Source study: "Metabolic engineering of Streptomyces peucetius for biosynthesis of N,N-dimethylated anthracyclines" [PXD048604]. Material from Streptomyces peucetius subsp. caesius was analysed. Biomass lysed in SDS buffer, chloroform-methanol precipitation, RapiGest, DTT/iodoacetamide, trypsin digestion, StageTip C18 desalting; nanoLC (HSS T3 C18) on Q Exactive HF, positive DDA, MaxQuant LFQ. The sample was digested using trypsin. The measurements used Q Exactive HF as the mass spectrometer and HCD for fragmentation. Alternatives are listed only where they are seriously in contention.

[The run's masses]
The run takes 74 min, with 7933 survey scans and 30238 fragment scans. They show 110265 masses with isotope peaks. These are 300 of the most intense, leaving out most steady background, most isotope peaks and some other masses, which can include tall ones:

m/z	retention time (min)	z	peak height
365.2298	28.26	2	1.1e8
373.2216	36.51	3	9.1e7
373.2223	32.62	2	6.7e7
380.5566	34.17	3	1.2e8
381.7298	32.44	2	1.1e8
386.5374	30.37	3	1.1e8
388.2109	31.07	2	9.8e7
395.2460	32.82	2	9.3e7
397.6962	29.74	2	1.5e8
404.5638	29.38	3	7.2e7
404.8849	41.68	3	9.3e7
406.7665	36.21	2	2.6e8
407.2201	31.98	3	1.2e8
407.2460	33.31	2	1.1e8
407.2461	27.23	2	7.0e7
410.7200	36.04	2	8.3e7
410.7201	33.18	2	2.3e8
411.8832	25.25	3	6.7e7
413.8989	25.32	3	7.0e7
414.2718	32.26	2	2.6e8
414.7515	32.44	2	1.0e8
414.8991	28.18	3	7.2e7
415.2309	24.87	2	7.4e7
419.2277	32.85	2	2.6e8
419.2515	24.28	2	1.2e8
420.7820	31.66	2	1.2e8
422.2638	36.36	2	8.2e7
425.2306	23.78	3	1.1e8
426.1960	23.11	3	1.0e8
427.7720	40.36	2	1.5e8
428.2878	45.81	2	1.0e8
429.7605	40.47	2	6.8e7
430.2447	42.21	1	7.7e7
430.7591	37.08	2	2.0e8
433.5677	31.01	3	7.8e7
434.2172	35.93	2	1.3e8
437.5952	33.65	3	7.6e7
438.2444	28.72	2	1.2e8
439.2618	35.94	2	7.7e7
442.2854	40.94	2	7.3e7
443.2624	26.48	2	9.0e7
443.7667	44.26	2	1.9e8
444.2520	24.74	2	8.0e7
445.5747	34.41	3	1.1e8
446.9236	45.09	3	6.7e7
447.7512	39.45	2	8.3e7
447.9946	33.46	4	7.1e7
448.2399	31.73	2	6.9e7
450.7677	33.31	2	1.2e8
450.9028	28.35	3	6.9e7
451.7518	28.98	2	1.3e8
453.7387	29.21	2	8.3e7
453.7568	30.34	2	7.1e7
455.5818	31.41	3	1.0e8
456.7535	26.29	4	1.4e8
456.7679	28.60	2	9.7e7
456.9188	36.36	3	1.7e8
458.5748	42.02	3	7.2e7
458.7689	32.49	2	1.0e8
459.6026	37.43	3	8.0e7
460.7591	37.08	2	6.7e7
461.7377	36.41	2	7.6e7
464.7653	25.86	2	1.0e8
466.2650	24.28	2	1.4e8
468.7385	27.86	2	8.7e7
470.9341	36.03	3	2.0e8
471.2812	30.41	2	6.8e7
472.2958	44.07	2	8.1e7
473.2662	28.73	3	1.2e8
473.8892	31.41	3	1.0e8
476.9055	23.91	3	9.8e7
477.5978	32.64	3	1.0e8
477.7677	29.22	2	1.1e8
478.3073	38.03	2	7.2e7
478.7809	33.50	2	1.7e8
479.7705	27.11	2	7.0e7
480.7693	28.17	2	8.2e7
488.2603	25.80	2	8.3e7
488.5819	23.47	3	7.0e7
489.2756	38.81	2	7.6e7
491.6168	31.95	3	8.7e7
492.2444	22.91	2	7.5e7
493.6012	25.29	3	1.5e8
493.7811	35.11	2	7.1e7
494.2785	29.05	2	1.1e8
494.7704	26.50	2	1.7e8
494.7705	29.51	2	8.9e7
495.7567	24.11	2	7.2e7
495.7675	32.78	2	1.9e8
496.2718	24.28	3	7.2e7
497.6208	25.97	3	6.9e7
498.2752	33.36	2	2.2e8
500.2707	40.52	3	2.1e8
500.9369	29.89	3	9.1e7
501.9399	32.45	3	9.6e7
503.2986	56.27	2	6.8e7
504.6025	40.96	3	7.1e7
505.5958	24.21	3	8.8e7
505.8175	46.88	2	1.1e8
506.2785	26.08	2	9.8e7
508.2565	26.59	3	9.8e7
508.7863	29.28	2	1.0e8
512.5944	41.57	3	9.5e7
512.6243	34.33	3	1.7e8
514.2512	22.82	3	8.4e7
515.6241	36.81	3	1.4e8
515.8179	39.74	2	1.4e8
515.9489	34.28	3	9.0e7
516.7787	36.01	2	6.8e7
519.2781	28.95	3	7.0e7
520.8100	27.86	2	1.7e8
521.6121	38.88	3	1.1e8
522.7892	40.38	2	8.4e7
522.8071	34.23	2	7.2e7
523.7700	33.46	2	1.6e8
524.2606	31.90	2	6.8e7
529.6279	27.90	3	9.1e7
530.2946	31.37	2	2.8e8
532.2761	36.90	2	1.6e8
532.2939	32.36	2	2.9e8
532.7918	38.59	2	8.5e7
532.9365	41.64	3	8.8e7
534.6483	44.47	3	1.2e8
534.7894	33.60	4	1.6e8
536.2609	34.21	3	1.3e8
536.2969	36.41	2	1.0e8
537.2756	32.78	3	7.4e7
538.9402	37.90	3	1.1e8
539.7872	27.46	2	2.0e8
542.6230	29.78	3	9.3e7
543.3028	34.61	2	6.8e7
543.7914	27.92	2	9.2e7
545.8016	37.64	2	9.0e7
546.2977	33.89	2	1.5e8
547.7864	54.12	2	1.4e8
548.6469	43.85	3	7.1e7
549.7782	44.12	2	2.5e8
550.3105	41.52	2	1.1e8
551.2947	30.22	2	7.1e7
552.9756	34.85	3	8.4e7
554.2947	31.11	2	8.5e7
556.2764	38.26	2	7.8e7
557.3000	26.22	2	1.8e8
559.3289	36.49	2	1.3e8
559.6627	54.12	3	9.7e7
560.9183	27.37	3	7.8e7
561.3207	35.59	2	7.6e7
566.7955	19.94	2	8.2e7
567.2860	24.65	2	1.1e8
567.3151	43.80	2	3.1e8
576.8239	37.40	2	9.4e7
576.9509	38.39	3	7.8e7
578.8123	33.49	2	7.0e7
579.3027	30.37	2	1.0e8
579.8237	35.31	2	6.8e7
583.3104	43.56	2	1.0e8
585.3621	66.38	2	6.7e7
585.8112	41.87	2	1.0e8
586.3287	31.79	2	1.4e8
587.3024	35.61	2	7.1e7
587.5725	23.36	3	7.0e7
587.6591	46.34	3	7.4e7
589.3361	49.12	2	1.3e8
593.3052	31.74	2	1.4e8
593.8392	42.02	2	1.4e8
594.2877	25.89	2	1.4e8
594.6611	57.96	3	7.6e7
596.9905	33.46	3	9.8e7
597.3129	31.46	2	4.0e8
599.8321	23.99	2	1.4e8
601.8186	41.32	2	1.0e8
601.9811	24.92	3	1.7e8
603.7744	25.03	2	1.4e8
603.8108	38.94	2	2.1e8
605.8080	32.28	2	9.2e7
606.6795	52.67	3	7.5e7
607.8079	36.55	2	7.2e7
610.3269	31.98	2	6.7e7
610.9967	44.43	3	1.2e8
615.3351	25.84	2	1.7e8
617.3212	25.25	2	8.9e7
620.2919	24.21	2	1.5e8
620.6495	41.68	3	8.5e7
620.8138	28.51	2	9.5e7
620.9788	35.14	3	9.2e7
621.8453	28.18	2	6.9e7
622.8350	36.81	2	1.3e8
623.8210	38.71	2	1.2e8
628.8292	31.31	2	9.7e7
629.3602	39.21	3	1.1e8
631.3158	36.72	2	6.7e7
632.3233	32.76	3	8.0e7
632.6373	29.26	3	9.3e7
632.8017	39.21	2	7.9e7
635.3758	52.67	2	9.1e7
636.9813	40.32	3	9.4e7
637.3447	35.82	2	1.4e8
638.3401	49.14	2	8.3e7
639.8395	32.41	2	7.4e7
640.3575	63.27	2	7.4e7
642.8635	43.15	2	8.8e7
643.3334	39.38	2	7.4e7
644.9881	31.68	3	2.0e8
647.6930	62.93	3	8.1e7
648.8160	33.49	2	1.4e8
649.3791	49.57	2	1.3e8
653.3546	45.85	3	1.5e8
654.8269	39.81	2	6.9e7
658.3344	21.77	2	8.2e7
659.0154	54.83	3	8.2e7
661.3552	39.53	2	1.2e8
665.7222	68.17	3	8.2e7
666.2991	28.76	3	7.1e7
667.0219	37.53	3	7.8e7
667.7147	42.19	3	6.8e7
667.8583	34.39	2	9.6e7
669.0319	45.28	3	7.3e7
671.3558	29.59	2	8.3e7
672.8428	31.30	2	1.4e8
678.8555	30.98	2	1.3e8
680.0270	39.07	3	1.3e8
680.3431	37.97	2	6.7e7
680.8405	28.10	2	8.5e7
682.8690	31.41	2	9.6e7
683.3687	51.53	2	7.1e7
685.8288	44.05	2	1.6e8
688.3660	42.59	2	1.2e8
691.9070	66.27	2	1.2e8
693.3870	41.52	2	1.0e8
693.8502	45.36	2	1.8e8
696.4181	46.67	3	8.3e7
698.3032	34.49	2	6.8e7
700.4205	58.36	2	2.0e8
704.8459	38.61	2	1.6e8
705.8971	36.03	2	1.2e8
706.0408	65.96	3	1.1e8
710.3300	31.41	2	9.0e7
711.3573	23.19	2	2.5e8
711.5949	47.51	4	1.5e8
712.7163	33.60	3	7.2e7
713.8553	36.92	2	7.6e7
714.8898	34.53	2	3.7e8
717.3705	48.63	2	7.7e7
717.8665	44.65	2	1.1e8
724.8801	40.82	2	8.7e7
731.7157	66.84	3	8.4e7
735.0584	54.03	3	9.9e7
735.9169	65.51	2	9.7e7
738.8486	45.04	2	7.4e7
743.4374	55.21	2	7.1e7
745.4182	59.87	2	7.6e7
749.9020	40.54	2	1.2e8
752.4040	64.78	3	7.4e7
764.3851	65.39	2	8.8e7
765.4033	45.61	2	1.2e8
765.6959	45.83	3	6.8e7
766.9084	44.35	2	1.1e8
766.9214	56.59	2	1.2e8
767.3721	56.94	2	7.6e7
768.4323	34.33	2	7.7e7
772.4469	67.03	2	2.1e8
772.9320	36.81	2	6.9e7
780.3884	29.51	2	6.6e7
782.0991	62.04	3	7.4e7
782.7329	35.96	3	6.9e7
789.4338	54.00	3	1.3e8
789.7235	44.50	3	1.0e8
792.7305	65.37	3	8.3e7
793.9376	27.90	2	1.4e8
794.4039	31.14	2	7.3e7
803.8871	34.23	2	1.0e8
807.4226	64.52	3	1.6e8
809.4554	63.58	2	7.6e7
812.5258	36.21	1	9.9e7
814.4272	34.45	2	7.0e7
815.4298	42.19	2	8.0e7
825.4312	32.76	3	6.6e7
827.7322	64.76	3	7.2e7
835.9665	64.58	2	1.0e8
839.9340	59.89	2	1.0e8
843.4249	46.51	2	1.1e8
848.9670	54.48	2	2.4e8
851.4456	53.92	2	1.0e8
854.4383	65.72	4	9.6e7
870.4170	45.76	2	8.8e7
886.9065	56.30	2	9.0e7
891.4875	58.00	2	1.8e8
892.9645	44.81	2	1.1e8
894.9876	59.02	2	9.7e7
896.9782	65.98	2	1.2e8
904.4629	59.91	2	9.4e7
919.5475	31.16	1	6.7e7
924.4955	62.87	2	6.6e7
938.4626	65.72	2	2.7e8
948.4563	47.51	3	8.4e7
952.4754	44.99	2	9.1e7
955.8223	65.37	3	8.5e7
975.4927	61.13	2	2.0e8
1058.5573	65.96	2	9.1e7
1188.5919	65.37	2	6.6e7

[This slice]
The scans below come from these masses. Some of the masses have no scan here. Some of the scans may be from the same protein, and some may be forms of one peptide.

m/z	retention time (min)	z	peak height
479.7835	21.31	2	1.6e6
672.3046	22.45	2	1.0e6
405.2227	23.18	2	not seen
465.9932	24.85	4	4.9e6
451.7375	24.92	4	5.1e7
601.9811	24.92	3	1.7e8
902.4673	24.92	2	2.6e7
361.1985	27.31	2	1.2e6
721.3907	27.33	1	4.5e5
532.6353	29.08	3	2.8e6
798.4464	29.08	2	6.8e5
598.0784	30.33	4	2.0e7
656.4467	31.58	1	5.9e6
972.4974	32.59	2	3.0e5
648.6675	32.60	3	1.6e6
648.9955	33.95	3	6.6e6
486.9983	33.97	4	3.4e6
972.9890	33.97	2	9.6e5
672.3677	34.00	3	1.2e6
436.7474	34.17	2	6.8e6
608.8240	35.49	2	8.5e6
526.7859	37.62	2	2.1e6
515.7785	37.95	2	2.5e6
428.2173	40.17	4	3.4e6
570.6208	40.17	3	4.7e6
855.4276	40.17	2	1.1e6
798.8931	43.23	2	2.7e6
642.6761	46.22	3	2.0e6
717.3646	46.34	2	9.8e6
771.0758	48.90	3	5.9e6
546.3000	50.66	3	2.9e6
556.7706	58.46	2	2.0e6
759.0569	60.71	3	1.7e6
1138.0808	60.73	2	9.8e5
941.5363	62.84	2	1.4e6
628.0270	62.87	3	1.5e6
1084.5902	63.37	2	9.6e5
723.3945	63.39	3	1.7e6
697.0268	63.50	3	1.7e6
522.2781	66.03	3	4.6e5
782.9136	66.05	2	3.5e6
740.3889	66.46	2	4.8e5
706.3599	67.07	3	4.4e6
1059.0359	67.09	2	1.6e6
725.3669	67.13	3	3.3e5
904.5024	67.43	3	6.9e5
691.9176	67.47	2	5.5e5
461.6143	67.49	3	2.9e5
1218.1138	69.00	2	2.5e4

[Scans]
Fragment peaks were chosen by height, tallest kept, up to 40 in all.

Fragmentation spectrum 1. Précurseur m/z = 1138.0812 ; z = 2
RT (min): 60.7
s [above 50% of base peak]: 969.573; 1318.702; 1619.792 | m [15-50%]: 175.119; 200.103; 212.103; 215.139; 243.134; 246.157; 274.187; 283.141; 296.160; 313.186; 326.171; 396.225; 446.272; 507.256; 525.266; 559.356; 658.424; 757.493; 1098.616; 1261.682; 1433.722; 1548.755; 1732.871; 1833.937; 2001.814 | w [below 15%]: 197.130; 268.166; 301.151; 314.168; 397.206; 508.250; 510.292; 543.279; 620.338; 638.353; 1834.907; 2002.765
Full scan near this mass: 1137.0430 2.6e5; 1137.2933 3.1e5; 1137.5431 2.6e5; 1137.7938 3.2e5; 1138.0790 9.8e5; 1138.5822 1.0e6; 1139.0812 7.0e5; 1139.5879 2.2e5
Proposed peptides:
1) ELAQTIADDGYEPDVVLSIAR	confident
Protein: Phosphoribosyltransferase (OGH68_19510, A0ABY6I8W2)
Interpreted peaks:
y1: 175.119
y2: 246.157
y4: 446.272
y5: 559.356
y6: 658.424
y7: 757.493
y9: 969.573
y10: 1098.616
y11: 1261.682
y12: 1318.702
y13: 1433.722
y14: 1548.755
y15: 1619.792
y16: 1732.871
y17: 1833.937
b2: 243.134
b3: 314.168
b5: 543.279
b3-H2O: 296.160
b5-H2O: 525.266
b6-H2O: 638.353
a2: 215.139
internal AQ: 200.103
internal AQT-H2O: 283.141
internal AQT: 301.151
internal LAQ: 313.186

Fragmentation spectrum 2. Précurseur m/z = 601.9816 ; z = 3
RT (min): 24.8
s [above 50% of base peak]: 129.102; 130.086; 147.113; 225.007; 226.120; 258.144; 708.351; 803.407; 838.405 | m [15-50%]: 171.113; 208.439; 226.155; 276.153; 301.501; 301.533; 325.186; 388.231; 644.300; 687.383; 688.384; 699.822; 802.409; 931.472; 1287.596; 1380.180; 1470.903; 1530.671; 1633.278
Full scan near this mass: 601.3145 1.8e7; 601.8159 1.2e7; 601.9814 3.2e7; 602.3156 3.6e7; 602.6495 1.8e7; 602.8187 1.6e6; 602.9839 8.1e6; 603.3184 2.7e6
Proposed peptides:
1) KPQVVGERDEYNIEK	fairly confident
Interpreted peaks:
y1: 147.113
y2: 276.153
y14^2: 838.405
b2: 226.155
b12^2: 708.351
y1-H2O: 129.102
y1-NH3: 130.086
y2-H2O: 258.144
internal PQV: 325.186

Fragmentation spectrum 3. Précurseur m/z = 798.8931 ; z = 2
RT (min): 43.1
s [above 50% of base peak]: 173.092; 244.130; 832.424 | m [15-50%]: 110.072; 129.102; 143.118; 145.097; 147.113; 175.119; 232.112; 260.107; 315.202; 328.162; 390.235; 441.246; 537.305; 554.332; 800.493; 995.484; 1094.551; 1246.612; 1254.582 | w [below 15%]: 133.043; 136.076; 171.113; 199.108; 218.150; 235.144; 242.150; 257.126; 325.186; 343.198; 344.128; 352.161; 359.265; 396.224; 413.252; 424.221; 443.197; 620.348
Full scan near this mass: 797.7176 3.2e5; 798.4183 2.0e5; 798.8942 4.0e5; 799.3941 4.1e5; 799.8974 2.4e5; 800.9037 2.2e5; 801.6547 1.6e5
Proposed peptides:
1) TAAVC[Carbamidomethyl]VYPDMVATAK	confident
Protein: Deoxyribose-phosphate aldolase (deoC, A0ABY6IHY5)
Interpreted peaks:
y1: 147.113
y2: 218.150
y4: 390.235
y6: 620.348
y8: 832.424
y9: 995.484
y10: 1094.551
y11: 1254.582
b2: 173.092
b3: 244.130
b4: 343.198
y1-H2O: 129.102
b4-H2O: 325.186
a2: 145.097
a4: 315.202
internal AV-CO: 143.118
internal AV: 171.113
internal VC[Carbamidomethyl]-CO: 232.112
internal AAV: 242.150
internal VC[Carbamidomethyl]: 260.107
internal PDM: 344.128
internal PDMV: 443.197
immonium C(cam): 133.043
immonium Y: 136.076

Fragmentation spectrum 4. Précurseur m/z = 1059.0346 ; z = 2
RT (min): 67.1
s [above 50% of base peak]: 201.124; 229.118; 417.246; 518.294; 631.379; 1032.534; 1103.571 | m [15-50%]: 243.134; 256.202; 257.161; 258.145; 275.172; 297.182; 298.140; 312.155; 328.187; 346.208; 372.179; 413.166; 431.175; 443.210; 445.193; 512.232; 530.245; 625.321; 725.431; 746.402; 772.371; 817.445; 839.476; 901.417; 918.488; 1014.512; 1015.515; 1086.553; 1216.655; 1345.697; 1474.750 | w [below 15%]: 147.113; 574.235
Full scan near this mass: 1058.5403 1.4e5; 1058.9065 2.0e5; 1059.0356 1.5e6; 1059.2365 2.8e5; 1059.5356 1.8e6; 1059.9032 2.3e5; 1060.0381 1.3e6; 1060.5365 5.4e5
Proposed peptides:
1) DLVDSLEELANTADLTAAQK	confident
Interpreted peaks:
y1: 147.113
y2: 275.172
y3: 346.208
y4: 417.246
y5: 518.294
y6: 631.379
y7: 746.402
y8: 817.445
y9: 918.488
y10: 1032.534
y11: 1103.571
y12: 1216.655
y13: 1345.697
y14: 1474.750
b2: 229.118
b3: 328.187
b4: 443.210
b5: 530.245
b7: 772.371
b8: 901.417
y2-H2O: 257.161
y2-NH3: 258.145
y10-NH3: 1015.515
y11-NH3: 1086.553
b5-H2O: 512.232
b6-H2O: 625.321
a2: 201.124
internal LE: 243.134
internal LEE: 372.179
internal DSLE: 445.193

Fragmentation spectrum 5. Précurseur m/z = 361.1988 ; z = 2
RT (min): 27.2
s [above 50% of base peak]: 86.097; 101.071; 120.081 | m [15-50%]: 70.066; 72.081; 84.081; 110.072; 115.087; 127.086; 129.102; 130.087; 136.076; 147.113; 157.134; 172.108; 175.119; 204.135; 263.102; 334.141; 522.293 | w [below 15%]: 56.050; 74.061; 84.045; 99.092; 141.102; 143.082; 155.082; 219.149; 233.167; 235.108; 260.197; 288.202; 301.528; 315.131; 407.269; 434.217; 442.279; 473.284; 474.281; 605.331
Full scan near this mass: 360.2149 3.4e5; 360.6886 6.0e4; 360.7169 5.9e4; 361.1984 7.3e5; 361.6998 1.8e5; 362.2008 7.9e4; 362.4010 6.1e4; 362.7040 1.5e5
Proposed peptides:
1) AGADFIK	confident
Protein: Deoxyribose-phosphate aldolase (deoC, A0ABY6IHY5)
Interpreted peaks:
y1: 147.113
y2: 260.197
y3: 407.269
y4: 522.293
b4: 315.131
y1-H2O: 129.102
y1-NH3: 130.087
a2: 101.071
a3: 172.108
internal DF-CO: 235.108
internal DF: 263.102
internal ADF: 334.141
immonium K-NH3: 84.081
immonium L/I: 86.097
immonium F: 120.081

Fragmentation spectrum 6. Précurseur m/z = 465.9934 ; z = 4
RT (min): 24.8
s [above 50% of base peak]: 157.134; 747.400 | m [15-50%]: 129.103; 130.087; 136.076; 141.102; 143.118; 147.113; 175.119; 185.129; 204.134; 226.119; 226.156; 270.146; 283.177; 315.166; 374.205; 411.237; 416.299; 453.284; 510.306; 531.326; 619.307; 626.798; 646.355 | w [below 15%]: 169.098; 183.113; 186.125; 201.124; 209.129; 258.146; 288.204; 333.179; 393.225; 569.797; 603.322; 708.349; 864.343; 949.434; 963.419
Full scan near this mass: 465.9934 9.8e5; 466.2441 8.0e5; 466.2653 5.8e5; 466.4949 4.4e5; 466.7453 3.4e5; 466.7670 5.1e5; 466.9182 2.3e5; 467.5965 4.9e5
Proposed peptides:
1) [Carbamidomethyl]-KPQVVGERDEYNIEK	doubtful
2) KPQVVGERDEYNIE[Carbamidomethyl]K	doubtful
3) K[Carbamidomethyl]PQVVGERDEYNIEK	doubtful
4) KPQVVGERDEYNIEK[Carbamidomethyl]	doubtful
Interpreted peaks for the first candidate:
y1: 147.113
y10^2: 626.798
b1: 186.125
b2: 283.177
b3: 411.237
b4: 510.306
y1-H2O: 129.103
y1-NH3: 130.087
y2-H2O: 258.146
b3-H2O: 393.225
immonium Y: 136.076

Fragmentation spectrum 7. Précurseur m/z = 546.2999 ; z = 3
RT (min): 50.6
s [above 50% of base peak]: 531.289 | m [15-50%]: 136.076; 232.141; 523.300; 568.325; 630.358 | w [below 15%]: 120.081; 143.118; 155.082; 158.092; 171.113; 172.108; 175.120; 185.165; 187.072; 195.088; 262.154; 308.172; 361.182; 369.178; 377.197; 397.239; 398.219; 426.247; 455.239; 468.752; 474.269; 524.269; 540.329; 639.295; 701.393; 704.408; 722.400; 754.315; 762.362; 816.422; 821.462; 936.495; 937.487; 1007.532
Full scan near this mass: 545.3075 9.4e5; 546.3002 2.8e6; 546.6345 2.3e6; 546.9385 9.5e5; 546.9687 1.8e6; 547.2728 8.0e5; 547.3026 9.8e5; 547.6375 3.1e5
Proposed peptides:
1) FLHGLPGVDAVGLEGR	confident
Protein: Deoxyribose-phosphate aldolase (deoC, A0ABY6IHY5)
Interpreted peaks:
y1: 175.120
y2: 232.141
y3: 361.182
y4: 474.269
y5: 531.289
y6: 630.358
y7: 701.393
y8: 816.422
b3: 398.219
b4: 455.239
b5: 568.325
b7: 722.400
b8: 821.462
b9: 936.495
b9^2: 468.752
b10: 1007.532
y1-NH3: 158.092
a5: 540.329
internal GL-CO: 143.118
internal PG: 155.082
internal GL: 171.113
internal DA: 187.072
internal HG: 195.088
internal LHG: 308.172
internal PGVD: 369.178
immonium F: 120.081
Probably mixed in: ALIHSSIYDDFMAR (3+, m/z 546.94): y3 377.197, y4 524.269, y5 639.295, y6 754.315

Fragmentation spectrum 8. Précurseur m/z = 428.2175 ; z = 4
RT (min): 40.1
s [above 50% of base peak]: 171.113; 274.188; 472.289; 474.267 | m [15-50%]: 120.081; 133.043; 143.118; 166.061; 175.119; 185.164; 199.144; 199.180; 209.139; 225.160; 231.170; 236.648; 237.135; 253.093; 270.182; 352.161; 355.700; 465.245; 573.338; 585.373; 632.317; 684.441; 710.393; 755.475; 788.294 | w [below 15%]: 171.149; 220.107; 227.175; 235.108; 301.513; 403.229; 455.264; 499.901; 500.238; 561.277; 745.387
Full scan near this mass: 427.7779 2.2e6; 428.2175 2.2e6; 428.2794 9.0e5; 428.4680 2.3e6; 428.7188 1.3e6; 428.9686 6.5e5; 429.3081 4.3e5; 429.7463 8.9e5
Proposed peptides:
1) LVHDFC[Carbamidomethyl]LDHVAEVR	confident
Protein: Phosphoribosyltransferase (OGH68_19510, A0ABY6I8W2)
Interpreted peaks:
y1: 175.119
y2: 274.188
y3: 403.229
y4: 474.267
y5: 573.338
y6: 710.393
y6^2: 355.700
y12^3: 499.901
b4: 465.245
a2: 185.164
internal VHD: 352.161
immonium F: 120.081
immonium C(cam): 133.043
y12^3 13C: 500.238

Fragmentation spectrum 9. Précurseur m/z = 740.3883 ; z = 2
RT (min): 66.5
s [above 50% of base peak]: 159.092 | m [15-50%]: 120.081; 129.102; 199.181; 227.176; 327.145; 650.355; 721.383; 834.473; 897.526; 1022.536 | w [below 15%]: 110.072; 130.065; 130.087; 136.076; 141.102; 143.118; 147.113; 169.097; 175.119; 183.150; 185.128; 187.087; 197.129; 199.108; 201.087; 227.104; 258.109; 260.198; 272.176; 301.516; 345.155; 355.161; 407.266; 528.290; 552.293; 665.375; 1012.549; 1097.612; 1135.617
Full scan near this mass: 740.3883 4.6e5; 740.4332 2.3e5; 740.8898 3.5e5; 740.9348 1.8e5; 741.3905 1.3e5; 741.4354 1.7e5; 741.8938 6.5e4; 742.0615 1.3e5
Against scan 5, the neutral mass is about 758.38 Da heavier. Recurring here: scan 5's y1, y2 and y3.
Proposed peptides:
1) ASWLGMIAGADFIK	leaning
2) ASWLGMLAGADFIK	doubtful
Protein: Deoxyribose-phosphate aldolase (deoC, A0ABY6IHY5)
Interpreted peaks for the first candidate:
y1: 147.113
y2: 260.198
y3: 407.266
y6: 650.355
y7: 721.383
y8: 834.473
y10: 1022.536
y11: 1135.617
b3: 345.155
y1-H2O: 129.102
y1-NH3: 130.087
b3-H2O: 327.145
internal IA: 185.128
immonium F: 120.081
immonium W: 159.092

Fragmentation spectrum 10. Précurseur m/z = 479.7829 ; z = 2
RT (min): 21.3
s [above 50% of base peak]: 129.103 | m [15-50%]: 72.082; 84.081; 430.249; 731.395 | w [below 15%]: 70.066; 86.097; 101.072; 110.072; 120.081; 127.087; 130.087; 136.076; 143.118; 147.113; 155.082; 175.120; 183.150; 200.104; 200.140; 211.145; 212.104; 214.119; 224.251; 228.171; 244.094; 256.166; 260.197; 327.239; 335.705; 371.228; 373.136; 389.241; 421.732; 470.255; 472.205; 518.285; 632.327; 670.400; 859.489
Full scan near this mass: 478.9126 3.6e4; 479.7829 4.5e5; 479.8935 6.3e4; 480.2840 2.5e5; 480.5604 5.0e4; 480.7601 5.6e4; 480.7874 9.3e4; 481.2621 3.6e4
Proposed peptides:
1) VKVNEELK	confident
Interpreted peaks:
y1: 147.113
y2: 260.197
y3: 389.241
y4: 518.285
y5: 632.327
y6: 731.395
y7: 859.489
y7^2: 430.249
b2: 228.171
b3: 327.239
y1-H2O: 129.103
y1-NH3: 130.087
y3-H2O: 371.228
y7-NH3^2: 421.732
b2-NH3: 211.145
internal NEE: 373.136
internal VNEE: 472.205
immonium V: 72.082
immonium K-NH3: 84.081
immonium L/I: 86.097

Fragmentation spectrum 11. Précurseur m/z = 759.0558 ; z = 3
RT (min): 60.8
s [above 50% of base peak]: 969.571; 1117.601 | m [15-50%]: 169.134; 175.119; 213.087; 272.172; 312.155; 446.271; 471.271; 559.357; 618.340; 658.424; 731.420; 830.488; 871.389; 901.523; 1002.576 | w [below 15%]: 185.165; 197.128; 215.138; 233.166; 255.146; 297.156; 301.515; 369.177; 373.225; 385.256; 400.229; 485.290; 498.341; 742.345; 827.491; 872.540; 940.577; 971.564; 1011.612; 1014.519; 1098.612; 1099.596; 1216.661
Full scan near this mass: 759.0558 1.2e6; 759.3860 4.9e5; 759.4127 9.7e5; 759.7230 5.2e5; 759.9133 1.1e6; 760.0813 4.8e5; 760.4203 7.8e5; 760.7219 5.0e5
The same neutral mass as scan 1, at another charge and at about the same time. The peaks in common include that scan's y1, y4, y5, y6, y9 and y10.
Proposed peptides:
1) ELAQTIADDGYEPDVVLSIAR	fairly confident
Protein: Phosphoribosyltransferase (OGH68_19510, A0ABY6I8W2)
Interpreted peaks:
y1: 175.119
y4: 446.271
y5: 559.357
y6: 658.424
y9: 969.571
y9^2: 485.290
y10: 1098.612
a2: 215.138
internal PDV: 312.155
Probably mixed in: FGPVDTAVLFAGAPR (2+, m/z 759.41): y2 272.172, y4 400.229, y7 731.420, y8 830.488, y9 901.523, y10 1002.576, y11 1117.601, y12 1216.661

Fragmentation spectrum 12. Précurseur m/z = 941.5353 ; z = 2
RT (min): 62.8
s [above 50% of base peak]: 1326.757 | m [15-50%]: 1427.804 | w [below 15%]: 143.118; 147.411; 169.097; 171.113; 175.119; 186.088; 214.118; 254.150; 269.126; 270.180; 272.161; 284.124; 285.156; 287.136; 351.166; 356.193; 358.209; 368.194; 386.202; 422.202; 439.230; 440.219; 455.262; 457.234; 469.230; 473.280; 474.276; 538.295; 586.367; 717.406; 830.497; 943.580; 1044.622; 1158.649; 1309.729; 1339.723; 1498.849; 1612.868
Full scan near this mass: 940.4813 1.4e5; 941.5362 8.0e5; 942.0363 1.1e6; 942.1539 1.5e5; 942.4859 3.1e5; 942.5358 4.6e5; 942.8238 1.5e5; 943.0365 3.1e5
Proposed peptides:
1) VAVNATPANTLLMLQAVR	confident
Protein: Deoxyribose-phosphate aldolase (deoC, A0ABY6IHY5)
Interpreted peaks:
y1: 175.119
y4: 473.280
y5: 586.367
y6: 717.406
y7: 830.497
y8: 943.580
y9: 1044.622
y12: 1326.757
y13: 1427.804
y14: 1498.849
y15: 1612.868
b2: 171.113
b3: 270.180
b5: 455.262
y12-NH3: 1309.729
b6-H2O: 538.295
a2: 143.118
internal PA: 169.097
internal NA: 186.088
internal VN: 214.118
internal NAT-H2O: 269.126
internal AVN: 285.156
internal NAT: 287.136
internal AVNA: 356.193
internal VNAT: 386.202

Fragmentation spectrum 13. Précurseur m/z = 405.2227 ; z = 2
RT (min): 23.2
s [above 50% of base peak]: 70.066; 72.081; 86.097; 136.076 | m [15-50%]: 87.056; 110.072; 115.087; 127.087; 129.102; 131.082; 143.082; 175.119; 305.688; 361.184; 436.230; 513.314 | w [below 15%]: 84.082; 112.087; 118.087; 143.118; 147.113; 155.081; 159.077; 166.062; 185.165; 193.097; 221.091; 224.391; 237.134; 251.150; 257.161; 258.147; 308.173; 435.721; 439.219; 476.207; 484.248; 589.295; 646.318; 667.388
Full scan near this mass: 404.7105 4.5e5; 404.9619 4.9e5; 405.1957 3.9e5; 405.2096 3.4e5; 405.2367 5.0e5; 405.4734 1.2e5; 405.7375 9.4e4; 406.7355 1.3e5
Proposed peptides:
1) SAVIYEK	leaning
Protein: Phosphoribosyltransferase (OGH68_19510, A0ABY6I8W2), if the peptide is right
Interpreted peaks:
y1: 147.113
y3: 439.219
b2: 159.077
b3: 258.147
y1-H2O: 129.102
a2: 131.082
immonium V: 72.081
immonium K-NH3: 84.082
immonium L/I: 86.097
immonium Y: 136.076

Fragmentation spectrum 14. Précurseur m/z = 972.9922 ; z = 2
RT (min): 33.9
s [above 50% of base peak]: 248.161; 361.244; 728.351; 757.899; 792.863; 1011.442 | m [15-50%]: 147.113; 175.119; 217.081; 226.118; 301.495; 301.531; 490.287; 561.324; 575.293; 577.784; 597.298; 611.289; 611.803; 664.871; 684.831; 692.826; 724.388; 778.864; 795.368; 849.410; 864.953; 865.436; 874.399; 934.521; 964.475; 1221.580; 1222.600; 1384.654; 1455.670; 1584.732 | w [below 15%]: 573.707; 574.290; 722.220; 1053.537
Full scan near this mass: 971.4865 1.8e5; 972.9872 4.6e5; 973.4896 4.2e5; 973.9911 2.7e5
Proposed peptides:
1) TDVN[Deamidated]GETRHPLYAELTK	fairly confident
Interpreted peaks:
y1: 147.113
y2: 248.161
y3: 361.244
y4: 490.287
y5: 561.324
y6: 724.388
y8: 934.521
y11^2: 664.871
y13^2: 757.899
y15^2: 864.953
b2: 217.081
b8: 874.399
b9: 1011.442
b11: 1221.580
b11^2: 611.289
b12: 1384.654
b12^2: 692.826
b13: 1455.670
b13^2: 728.351
b14: 1584.732
b14^2: 792.863
b15^2: 849.410
precursor-NH3^2: 964.475
internal PLYAE: 574.290

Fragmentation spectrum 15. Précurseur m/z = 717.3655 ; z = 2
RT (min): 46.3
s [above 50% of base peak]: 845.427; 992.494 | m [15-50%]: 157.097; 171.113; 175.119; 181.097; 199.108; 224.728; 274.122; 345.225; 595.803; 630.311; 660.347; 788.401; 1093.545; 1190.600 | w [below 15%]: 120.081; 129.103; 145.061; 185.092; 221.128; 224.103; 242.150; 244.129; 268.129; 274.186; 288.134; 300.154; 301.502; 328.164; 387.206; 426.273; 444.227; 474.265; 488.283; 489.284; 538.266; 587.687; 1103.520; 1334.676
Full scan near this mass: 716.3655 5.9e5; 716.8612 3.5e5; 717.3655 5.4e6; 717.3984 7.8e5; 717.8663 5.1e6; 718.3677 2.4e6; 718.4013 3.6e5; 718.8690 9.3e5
Proposed peptides:
1) VGSPTFGQWEAVR	confident
Interpreted peaks:
y1: 175.119
y2: 274.186
y3: 345.225
y4: 474.265
y5: 660.347
y6: 788.401
y7: 845.427
y8: 992.494
y9: 1093.545
y10: 1190.600
y10^2: 595.803
b2: 157.097
b3: 244.129
y9-H2O^2: 538.266
y11-H2O^2: 630.311
a2: 129.103
internal GS: 145.061
internal AV: 171.113
internal PT-H2O: 181.097
internal SP: 185.092
internal PT: 199.108
internal EAV: 300.154
immonium F: 120.081

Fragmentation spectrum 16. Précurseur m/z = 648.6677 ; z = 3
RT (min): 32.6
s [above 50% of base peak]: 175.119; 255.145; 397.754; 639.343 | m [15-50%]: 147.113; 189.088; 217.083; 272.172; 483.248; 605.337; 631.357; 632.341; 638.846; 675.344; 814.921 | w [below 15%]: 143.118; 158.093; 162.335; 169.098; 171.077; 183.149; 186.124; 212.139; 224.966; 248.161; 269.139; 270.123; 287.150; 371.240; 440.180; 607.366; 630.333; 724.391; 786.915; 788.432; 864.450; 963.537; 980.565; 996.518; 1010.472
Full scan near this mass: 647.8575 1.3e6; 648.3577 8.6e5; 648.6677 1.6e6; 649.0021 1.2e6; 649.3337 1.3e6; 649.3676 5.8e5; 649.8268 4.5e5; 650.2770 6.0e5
Compared with scan 14, this peptide measures about 0.99 Da lighter. The peaks in common include scan 14's b2, y1, y2 and y6. Shifted by that mass, divided by the ion's charge: scan 14's b9 to 1010.472, y15^2 to 864.450.
Proposed peptides:
1) TDVNGETRHPLYAELTK	fairly confident
Interpreted peaks:
y1: 147.113
y2: 248.161
y6: 724.391
y14^2: 814.921
y15^2: 864.450
b2: 217.083
b9: 1010.472
y10-H2O^2: 605.337
a2: 189.088

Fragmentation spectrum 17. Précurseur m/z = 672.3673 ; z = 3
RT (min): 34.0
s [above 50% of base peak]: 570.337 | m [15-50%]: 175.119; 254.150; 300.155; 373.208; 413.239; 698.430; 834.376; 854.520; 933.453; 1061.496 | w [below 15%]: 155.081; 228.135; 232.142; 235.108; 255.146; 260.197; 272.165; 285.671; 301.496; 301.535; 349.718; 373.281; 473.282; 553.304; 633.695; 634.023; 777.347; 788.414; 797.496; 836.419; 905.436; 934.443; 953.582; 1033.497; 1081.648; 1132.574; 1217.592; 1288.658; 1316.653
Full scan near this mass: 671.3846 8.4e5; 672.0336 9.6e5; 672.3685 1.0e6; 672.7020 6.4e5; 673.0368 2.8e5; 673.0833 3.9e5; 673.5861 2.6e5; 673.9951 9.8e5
Proposed peptides:
1) DFREQTGVQVGVKPAGGIR isolated at M+1	confident
Protein: Deoxyribose-phosphate aldolase (deoC, A0ABY6IHY5)
Interpreted peaks:
y1: 175.119
y5: 473.282
y6: 570.337
y6^2: 285.671
y7: 698.430
y7^2: 349.718
y8: 797.496
y9: 854.520
y10: 953.582
y11: 1081.648
b6: 777.347
b7: 834.376
b8: 933.453
b9: 1061.496
b11: 1217.592
b12: 1316.653
y6-NH3: 553.304
a2: 235.108
a12: 1288.658
internal VQ: 228.135

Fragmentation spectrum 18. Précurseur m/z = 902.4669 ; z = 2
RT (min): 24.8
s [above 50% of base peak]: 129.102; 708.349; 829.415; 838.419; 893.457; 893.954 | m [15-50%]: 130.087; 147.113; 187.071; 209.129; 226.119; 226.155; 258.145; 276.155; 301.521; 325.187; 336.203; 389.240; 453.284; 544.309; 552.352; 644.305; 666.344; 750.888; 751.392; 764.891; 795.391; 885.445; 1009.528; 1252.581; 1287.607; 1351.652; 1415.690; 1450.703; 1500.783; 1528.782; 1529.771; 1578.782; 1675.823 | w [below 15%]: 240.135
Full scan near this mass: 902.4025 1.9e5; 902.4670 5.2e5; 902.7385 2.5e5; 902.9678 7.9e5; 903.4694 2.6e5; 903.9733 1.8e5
Same neutral mass as scan 2, in a different charge state and at about the same time. Shared peaks include scan 2's b2, b12^2, y1, y2 and y14^2.
Proposed peptides:
1) KPQVVGERDEYNIEK	confident
Interpreted peaks:
y1: 147.113
y2: 276.155
y3: 389.240
y5: 666.344
y6: 795.391
y10: 1252.581
y11: 1351.652
y12: 1450.703
y13: 1578.782
y14: 1675.823
y14^2: 838.419
b2: 226.155
b4: 453.284
b5: 552.352
b12: 1415.690
b12^2: 708.349
b13: 1528.782
b13^2: 764.891
b14^2: 829.415
y1-H2O: 129.102
y1-NH3: 130.087
y2-H2O: 258.145
b2-NH3: 209.129
b3-H2O: 336.203
a13: 1500.783
precursor-H2O^2: 893.457
precursor-NH3^2: 893.954
internal GE: 187.071
internal PQ: 226.119
internal PQV: 325.187

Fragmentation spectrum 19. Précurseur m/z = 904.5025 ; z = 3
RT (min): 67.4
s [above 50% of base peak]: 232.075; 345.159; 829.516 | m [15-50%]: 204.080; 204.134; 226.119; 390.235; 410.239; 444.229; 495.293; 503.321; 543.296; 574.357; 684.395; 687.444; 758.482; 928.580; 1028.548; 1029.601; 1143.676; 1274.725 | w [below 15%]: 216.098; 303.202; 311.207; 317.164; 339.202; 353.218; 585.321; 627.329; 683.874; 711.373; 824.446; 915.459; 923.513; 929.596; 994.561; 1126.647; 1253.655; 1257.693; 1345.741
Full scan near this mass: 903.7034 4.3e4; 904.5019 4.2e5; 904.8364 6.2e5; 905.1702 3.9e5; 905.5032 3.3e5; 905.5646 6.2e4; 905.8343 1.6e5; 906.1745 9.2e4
Proposed peptides:
1) C[Carbamidomethyl]AIVVDKELPAGLAMNTVAALALSVGK	confident
Interpreted peaks:
y2: 204.134
y3: 303.202
y4: 390.235
y5: 503.321
y6: 574.357
y7: 687.444
y8: 758.482
y9: 829.516
y10: 928.580
y12: 1143.676
y13: 1274.725
y14: 1345.741
b2: 232.075
b3: 345.159
b4: 444.229
b5: 543.296
b8: 915.459
b9: 1028.548
b12: 1253.655
b12^2: 627.329
b13^2: 683.874
y12-NH3: 1126.647
y13-NH3: 1257.693
a2: 204.080
a3: 317.164
internal NT: 216.098
internal PAG: 226.119
internal LPAG: 339.202
internal PAGLA: 410.239

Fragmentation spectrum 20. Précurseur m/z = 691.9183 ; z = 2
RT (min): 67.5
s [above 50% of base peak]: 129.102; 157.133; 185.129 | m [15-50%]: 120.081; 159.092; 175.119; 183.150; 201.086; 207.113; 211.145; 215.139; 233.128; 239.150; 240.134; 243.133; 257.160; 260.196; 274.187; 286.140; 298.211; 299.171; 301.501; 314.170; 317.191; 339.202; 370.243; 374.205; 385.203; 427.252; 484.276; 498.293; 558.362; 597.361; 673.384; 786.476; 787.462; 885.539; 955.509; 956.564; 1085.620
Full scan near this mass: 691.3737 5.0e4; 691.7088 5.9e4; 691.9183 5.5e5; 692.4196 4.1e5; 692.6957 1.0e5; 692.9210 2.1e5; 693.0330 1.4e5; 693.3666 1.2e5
Proposed peptides:
1) ALIEAVIDGLQKL	confident
Protein: DUF742 domain-containing protein (OGH68_12050, A0ABY6I587)
Interpreted peaks:
y2: 260.196
y5: 558.362
y6: 673.384
y7: 786.476
y8: 885.539
y9: 956.564
y10: 1085.620
b2: 185.129
b3: 298.211
b4: 427.252
b5: 498.293
b6: 597.361
y3-H2O: 370.243
a2: 157.133
internal EA: 201.086
internal IE-CO: 215.139
internal IE: 243.133
internal QK: 257.160
internal IDG: 286.140
internal GLQ: 299.171
internal IEA: 314.170

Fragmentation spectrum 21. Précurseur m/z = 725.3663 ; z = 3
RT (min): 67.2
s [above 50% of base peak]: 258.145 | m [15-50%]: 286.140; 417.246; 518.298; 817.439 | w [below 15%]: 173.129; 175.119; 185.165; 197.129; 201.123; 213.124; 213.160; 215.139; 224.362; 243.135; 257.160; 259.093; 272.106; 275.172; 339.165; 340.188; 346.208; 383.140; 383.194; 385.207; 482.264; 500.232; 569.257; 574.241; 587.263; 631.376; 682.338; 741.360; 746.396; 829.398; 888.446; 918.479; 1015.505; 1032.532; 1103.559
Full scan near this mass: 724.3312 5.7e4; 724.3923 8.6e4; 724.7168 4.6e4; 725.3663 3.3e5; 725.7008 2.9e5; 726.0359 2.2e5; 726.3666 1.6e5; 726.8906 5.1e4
Against scan 4, this peptide measures about 57.02 Da heavier. Recurring here: that scan's y4, y5, y6, y7, y8, y9, y10 and y11. Shifted by that mass: that scan's b2 to 286.140, b3 to 385.207, b4 to 500.232, b5 to 587.263, b7 to 829.398.
Proposed peptides:
1) [Carbamidomethyl]-DLVDSLEELANTADLTAAQK	leaning
Interpreted peaks:
y2: 275.172
y3: 346.208
y4: 417.246
y5: 518.298
y6: 631.376
y7: 746.396
y8: 817.439
y9: 918.479
y10: 1032.532
y11: 1103.559
b2: 286.140
b3: 385.207
b4: 500.232
b5: 587.263
b7: 829.398
y2-H2O: 257.160
y10-NH3: 1015.505
b5-H2O: 569.257
b6-H2O: 682.338
a2: 258.145
internal SL-CO: 173.129
internal LV-CO: 185.165
internal LT-H2O: 197.129
internal SL: 201.123
internal LV: 213.160
internal LT: 215.139
internal LE: 243.135
internal EE: 259.093

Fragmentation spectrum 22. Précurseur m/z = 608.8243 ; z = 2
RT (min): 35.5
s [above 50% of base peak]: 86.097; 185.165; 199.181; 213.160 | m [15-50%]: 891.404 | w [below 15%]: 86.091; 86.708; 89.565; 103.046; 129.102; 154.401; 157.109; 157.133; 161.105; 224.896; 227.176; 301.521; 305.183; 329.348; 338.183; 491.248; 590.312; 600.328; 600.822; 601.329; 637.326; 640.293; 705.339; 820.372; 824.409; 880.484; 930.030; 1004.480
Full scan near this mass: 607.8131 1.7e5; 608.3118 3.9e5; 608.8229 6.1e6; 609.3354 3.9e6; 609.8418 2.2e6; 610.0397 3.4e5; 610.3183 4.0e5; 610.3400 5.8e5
Proposed peptides:
1) VLIADDVADTGK	confident
Protein: Phosphoribosyltransferase (OGH68_19510, A0ABY6I8W2)
Interpreted peaks:
y3: 305.183
y5: 491.248
y6: 590.312
y7: 705.339
y8: 820.372
y9: 891.404
y10: 1004.480
b2: 213.160
y1-H2O: 129.102
a2: 185.165
internal LI-CO: 199.181
internal LI: 227.176
immonium L/I: 86.097

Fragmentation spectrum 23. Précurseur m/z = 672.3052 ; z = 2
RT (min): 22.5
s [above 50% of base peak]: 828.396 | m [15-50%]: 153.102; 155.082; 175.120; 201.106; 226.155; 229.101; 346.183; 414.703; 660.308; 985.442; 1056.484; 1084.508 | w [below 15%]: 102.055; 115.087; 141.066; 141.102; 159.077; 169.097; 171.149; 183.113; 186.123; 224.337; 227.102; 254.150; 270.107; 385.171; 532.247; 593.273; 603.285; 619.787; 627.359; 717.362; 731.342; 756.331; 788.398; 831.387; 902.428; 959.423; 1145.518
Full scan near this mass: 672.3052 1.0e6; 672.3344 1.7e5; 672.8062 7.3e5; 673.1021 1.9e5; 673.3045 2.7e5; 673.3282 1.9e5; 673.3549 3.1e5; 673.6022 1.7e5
Proposed peptides:
1) ASEPMPAGAADGGGR	confident
Interpreted peaks:
y1: 175.120
y4: 346.183
y6: 532.247
y7: 603.285
y8: 660.308
y9: 731.342
y10: 828.396
y10^2: 414.703
y12: 1056.484
y13^2: 593.273
b2: 159.077
b4: 385.171
b2-H2O: 141.066
b3-H2O: 270.107
internal PA-CO: 141.102
internal PA: 169.097
internal PM-CO: 201.106
internal EP: 227.102
internal PM: 229.101
immonium E: 102.055

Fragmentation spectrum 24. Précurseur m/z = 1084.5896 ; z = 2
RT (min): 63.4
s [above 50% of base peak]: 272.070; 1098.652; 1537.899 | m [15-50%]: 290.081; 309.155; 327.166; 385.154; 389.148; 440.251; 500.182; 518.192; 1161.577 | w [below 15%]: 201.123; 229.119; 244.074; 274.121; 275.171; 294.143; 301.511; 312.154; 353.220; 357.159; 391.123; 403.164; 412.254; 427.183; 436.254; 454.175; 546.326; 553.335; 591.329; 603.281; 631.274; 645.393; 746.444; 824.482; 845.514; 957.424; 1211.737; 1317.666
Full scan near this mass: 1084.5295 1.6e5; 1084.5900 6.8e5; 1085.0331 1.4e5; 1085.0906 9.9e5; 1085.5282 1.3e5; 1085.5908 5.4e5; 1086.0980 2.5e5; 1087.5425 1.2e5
Proposed peptides:
1) EC[Carbamidomethyl]LDIPTQIPGVVTVSALGAK	confident
Interpreted peaks:
y3: 275.171
y6: 546.326
y7: 645.393
y8: 746.444
y9: 845.514
y12: 1098.652
y13: 1211.737
y16: 1537.899
b2: 290.081
b3: 403.164
b4: 518.192
b5: 631.274
b8: 957.424
y2-NH3: 201.123
b2-H2O: 272.070
b3-H2O: 385.154
b4-H2O: 500.182
a5: 603.281
internal LD: 229.119
internal C[Carbamidomethyl]L: 274.121
internal PTQ-H2O: 309.155
internal PTQ: 327.166
internal PGVV: 353.220
internal C[Carbamidomethyl]LD: 389.148
internal IPTQ: 440.251
internal PGVVTV: 553.335

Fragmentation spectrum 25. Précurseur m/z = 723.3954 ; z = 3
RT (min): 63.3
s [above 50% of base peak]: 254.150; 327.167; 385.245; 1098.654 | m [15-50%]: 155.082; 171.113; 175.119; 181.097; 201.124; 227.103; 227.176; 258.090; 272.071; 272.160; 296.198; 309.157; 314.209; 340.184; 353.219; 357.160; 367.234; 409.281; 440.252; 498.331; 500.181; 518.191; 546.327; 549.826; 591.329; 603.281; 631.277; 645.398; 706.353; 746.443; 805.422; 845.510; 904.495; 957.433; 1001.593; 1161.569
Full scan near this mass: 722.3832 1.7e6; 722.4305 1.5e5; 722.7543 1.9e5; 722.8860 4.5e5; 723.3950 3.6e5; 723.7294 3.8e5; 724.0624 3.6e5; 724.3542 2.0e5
Same neutral mass as scan 24, at another charge and at about the same time. Recurring here: that scan's b4, b5, b8, y6, y7, y8, y9 and y12.
Proposed peptides:
1) EC[Carbamidomethyl]LDIPTQIPGVVTVSALGAK	fairly confident
Interpreted peaks:
y6: 546.327
y7: 645.398
y8: 746.443
y9: 845.510
y11: 1001.593
y12: 1098.654
y12^2: 549.826
b4: 518.191
b5: 631.277
b8: 957.433
y2-NH3: 201.124
b2-H2O: 272.071
b4-H2O: 500.181
a5: 603.281
internal PGV: 254.150
internal SAL: 272.160
internal PTQ-H2O: 309.157
internal PTQ: 327.167
internal PGVV: 353.219
internal IPGV: 367.234
internal IPTQ: 440.252

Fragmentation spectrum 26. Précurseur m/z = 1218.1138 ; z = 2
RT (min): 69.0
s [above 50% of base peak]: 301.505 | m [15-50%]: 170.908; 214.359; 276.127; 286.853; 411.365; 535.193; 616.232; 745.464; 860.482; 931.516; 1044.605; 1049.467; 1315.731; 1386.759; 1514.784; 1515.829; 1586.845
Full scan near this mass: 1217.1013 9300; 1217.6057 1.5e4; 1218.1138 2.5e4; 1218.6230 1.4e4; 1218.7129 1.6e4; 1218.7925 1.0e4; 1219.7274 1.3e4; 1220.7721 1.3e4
Proposed peptides:
1) DVC[Carbamidomethyl]GTTDVAQAAAELADLATATLR isolated at M+2	leaning
2) DVC[Carbamidomethyl]GTTDVAQ[Deamidated]AAAELADLATATLR isolated at M+1	doubtful
Interpreted peaks for the first candidate:
y7: 745.464
y8: 860.482
y9: 931.516
y10: 1044.605
y13: 1315.731
y14: 1386.759
b6-H2O: 616.232

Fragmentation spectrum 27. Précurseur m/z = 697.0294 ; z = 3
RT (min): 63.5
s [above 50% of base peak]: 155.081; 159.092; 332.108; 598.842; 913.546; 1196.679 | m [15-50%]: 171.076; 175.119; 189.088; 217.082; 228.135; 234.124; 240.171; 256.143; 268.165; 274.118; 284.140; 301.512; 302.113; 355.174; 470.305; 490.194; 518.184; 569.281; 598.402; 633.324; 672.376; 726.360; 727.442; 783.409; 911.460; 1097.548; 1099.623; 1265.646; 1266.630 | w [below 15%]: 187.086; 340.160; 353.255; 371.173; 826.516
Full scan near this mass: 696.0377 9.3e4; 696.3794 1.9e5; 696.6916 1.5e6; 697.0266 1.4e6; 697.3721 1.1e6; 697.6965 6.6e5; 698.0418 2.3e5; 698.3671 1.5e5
Proposed peptides:
1) TDDWINFPWSVEKPVVR isolated at M+1	confident
Protein: Phosphoribosyltransferase (OGH68_19510, A0ABY6I8W2)
Interpreted peaks:
y1: 175.119
y4: 470.305
y5: 598.402
y6: 727.442
y7: 826.516
y8: 913.546
y9: 1099.623
y10: 1196.679
y10^2: 598.842
y11^2: 672.376
b2: 217.082
b3: 332.108
b4: 518.184
a2: 189.088
a4: 490.194
internal IN: 228.135
internal PW-CO: 256.143
internal WS: 274.118
internal PW: 284.140
internal DW: 302.113
internal PWS: 371.173
immonium W: 159.092

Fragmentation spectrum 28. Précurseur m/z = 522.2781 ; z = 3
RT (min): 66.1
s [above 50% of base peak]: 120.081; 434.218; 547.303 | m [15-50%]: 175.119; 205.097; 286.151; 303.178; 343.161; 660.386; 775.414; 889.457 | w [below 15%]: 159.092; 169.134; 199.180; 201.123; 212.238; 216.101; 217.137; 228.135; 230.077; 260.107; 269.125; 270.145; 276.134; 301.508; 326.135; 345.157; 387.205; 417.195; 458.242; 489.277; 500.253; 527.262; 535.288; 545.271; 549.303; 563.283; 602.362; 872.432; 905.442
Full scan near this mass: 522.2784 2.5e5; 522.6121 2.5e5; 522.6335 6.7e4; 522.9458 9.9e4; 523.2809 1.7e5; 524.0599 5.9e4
Proposed peptides:
1) FGASSLLNDLLMQR	confident
Protein: Deoxyribose-phosphate aldolase (deoC, A0ABY6IHY5)
Interpreted peaks:
y1: 175.119
y2: 303.178
y3: 434.218
y4: 547.303
y5: 660.386
y6: 775.414
y7: 889.457
b2: 205.097
b3: 276.134
b6: 563.283
b9: 905.442
y2-NH3: 286.151
y3-NH3: 417.195
y7-NH3: 872.432
b4-H2O: 345.157
b6-H2O: 545.271
a6: 535.288
internal SL: 201.123
internal LN: 228.135
internal ND: 230.077
internal MQ: 260.107
internal LND: 343.161
immonium F: 120.081

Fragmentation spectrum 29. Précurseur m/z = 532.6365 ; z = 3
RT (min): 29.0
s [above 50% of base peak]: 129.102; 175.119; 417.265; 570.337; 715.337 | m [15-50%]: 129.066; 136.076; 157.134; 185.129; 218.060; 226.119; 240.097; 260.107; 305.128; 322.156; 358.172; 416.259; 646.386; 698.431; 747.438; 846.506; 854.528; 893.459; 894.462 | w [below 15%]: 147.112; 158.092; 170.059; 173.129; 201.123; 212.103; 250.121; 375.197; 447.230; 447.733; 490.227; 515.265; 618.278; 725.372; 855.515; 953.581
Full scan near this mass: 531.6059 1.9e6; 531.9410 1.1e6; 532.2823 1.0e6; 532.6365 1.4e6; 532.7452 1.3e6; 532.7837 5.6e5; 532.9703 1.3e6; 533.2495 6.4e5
Proposed peptides:
1) EQTGVQVGVKPAGGIR	fairly confident
Protein: Deoxyribose-phosphate aldolase (deoC, A0ABY6IHY5)
Interpreted peaks:
y1: 175.119
y6: 570.337
y7: 698.431
y9: 854.528
y10: 953.581
y1-NH3: 158.092
b2-H2O: 240.097
internal PAG: 226.119

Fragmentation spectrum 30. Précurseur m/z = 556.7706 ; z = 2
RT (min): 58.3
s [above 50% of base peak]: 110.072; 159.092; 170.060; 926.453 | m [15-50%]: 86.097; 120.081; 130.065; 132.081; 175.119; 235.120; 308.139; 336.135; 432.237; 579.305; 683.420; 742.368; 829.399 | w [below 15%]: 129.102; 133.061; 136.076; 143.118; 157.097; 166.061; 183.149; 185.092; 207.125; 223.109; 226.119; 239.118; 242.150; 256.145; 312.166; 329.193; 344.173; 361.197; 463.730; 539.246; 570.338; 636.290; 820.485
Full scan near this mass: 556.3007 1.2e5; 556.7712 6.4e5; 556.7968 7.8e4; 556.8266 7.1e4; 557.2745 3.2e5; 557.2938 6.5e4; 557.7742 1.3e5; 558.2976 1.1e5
Proposed peptides:
1) WPSYFAWR	confident
Interpreted peaks:
y1: 175.119
y2: 361.197
y3: 432.237
y4: 579.305
y5: 742.368
y6: 829.399
y7: 926.453
y7^2: 463.730
y2-NH3: 344.173
a2: 256.145
internal PS-CO: 157.097
internal PS: 185.092
immonium F: 120.081
immonium Y: 136.076
immonium W: 159.092

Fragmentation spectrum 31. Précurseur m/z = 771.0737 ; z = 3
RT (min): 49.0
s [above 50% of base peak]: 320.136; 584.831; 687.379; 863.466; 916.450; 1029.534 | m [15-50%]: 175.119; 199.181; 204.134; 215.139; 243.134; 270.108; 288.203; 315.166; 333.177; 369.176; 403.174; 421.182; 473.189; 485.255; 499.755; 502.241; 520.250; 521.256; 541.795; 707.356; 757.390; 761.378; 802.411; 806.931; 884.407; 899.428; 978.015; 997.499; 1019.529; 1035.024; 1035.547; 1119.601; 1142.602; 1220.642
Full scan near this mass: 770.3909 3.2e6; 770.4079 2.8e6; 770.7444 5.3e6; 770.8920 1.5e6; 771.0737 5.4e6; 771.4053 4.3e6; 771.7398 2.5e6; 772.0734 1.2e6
Proposed peptides:
1) IEDDILVTEDGNRNLSAALPR	fairly confident
Interpreted peaks:
y1: 175.119
y11^2: 584.831
y14^2: 757.390
y15^2: 806.931
y16^2: 863.466
b2: 243.134
b4: 473.189
a2: 215.139
internal NLS: 315.166

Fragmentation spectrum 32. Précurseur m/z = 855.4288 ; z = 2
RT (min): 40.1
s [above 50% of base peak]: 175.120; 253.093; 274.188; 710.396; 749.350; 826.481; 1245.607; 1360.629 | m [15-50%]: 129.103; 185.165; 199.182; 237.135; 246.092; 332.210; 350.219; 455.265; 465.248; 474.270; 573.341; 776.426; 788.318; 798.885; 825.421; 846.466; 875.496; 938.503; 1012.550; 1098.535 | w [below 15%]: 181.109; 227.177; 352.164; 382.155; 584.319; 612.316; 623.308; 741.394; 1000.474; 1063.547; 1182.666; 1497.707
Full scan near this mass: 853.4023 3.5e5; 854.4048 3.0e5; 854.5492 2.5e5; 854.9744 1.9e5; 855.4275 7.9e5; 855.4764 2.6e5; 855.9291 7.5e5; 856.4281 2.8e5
Same neutral mass as scan 8, at another charge and at about the same time. Recurring here: scan 8's b4, y1, y2, y4, y5 and y6.
Proposed peptides:
1) LVHDFC[Carbamidomethyl]LDHVAEVR	confident
Protein: Phosphoribosyltransferase (OGH68_19510, A0ABY6I8W2)
Interpreted peaks:
y1: 175.120
y2: 274.188
y4: 474.270
y5: 573.341
y6: 710.396
y7: 825.421
y8: 938.503
y9: 1098.535
y10: 1245.607
y10^2: 623.308
y11: 1360.629
y12: 1497.707
y12^2: 749.350
y13^2: 798.885
b3: 350.219
b4: 465.248
b5: 612.316
b8: 1000.474
b3-H2O: 332.210
a2: 185.165
a5: 584.319
internal VH: 237.135
internal HD: 253.093
internal VHD: 352.164

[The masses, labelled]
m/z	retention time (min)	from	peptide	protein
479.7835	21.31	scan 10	VKVNEELK	-
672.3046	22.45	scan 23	ASEPMPAGAADGGGR	-
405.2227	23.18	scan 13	SAVIYEK (uncertain)	Phosphoribosyltransferase (A0ABY6I8W2), if the peptide is right
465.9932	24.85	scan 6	[Carbamidomethyl]-KPQVVGERDEYNIEK (only a guess)	-
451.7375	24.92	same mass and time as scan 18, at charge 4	KPQVVGERDEYNIEK	-
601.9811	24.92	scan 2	KPQVVGERDEYNIEK	-
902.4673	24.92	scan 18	KPQVVGERDEYNIEK	-
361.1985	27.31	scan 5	AGADFIK	deoC
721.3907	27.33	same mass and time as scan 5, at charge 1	AGADFIK	deoC
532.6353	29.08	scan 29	EQTGVQVGVKPAGGIR	deoC
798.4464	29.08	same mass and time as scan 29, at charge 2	EQTGVQVGVKPAGGIR	deoC
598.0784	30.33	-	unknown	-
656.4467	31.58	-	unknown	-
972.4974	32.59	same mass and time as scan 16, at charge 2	TDVNGETRHPLYAELTK	-
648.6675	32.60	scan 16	TDVNGETRHPLYAELTK	-
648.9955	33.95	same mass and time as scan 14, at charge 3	TDVN[Deamidated]GETRHPLYAELTK	-
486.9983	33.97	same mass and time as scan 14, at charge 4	TDVN[Deamidated]GETRHPLYAELTK	-
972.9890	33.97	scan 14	TDVN[Deamidated]GETRHPLYAELTK	-
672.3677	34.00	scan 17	DFREQTGVQVGVKPAGGIR isolated at M+1	deoC
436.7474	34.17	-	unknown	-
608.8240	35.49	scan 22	VLIADDVADTGK	Phosphoribosyltransferase (A0ABY6I8W2)
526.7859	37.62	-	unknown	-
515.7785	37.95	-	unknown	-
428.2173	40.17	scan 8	LVHDFC[Carbamidomethyl]LDHVAEVR	Phosphoribosyltransferase (A0ABY6I8W2)
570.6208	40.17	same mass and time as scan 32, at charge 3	LVHDFC[Carbamidomethyl]LDHVAEVR	Phosphoribosyltransferase (A0ABY6I8W2)
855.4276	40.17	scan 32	LVHDFC[Carbamidomethyl]LDHVAEVR	Phosphoribosyltransferase (A0ABY6I8W2)
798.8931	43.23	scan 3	TAAVC[Carbamidomethyl]VYPDMVATAK	deoC
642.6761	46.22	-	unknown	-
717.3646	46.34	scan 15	VGSPTFGQWEAVR	-
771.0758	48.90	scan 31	IEDDILVTEDGNRNLSAALPR	-
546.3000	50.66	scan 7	FLHGLPGVDAVGLEGR	deoC
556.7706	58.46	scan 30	WPSYFAWR	-
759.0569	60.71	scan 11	ELAQTIADDGYEPDVVLSIAR	Phosphoribosyltransferase (A0ABY6I8W2)
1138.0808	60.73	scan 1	ELAQTIADDGYEPDVVLSIAR	Phosphoribosyltransferase (A0ABY6I8W2)
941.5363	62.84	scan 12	VAVNATPANTLLMLQAVR	deoC
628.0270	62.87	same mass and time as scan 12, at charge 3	VAVNATPANTLLMLQAVR	deoC
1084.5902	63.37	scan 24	EC[Carbamidomethyl]LDIPTQIPGVVTVSALGAK	-
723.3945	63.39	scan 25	EC[Carbamidomethyl]LDIPTQIPGVVTVSALGAK	-
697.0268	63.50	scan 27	TDDWINFPWSVEKPVVR isolated at M+1	Phosphoribosyltransferase (A0ABY6I8W2)
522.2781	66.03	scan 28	FGASSLLNDLLMQR	deoC
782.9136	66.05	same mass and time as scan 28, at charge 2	FGASSLLNDLLMQR	deoC
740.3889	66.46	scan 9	ASWLGMIAGADFIK (I or L uncertain)	deoC
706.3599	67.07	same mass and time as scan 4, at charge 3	DLVDSLEELANTADLTAAQK	-
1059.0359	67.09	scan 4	DLVDSLEELANTADLTAAQK	-
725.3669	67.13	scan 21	[Carbamidomethyl]-DLVDSLEELANTADLTAAQK (uncertain)	-
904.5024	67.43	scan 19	C[Carbamidomethyl]AIVVDKELPAGLAMNTVAALALSVGK	-
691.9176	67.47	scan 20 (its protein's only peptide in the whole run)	ALIEAVIDGLQKL	DUF742 domain-containing protein (A0ABY6I587) (rests on one peptide)
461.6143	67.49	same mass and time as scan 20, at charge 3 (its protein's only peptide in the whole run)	ALIEAVIDGLQKL	DUF742 domain-containing protein (A0ABY6I587) (rests on one peptide)
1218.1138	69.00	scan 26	DVC[Carbamidomethyl]GTTDVAQAAAELADLATATLR isolated at M+2 (uncertain)	-

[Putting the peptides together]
- Scans 1, 8, 11, 22, 27 and 32: 4 peptides of Phosphoribosyltransferase (OGH68_19510, A0ABY6I8W2). These scans cover residues 19-39, 92-103, 107-120 and 141-157 of its 165 residues. Scan 13 may belong here too.
- Scans 3, 5, 7, 9, 12, 17, 28 and 29: 8 peptides of Deoxyribose-phosphate aldolase (deoC, A0ABY6IHY5). These scans cover residues 21-36, 95-109, 202-215, 221-257 and 285-298 of its 315 residues.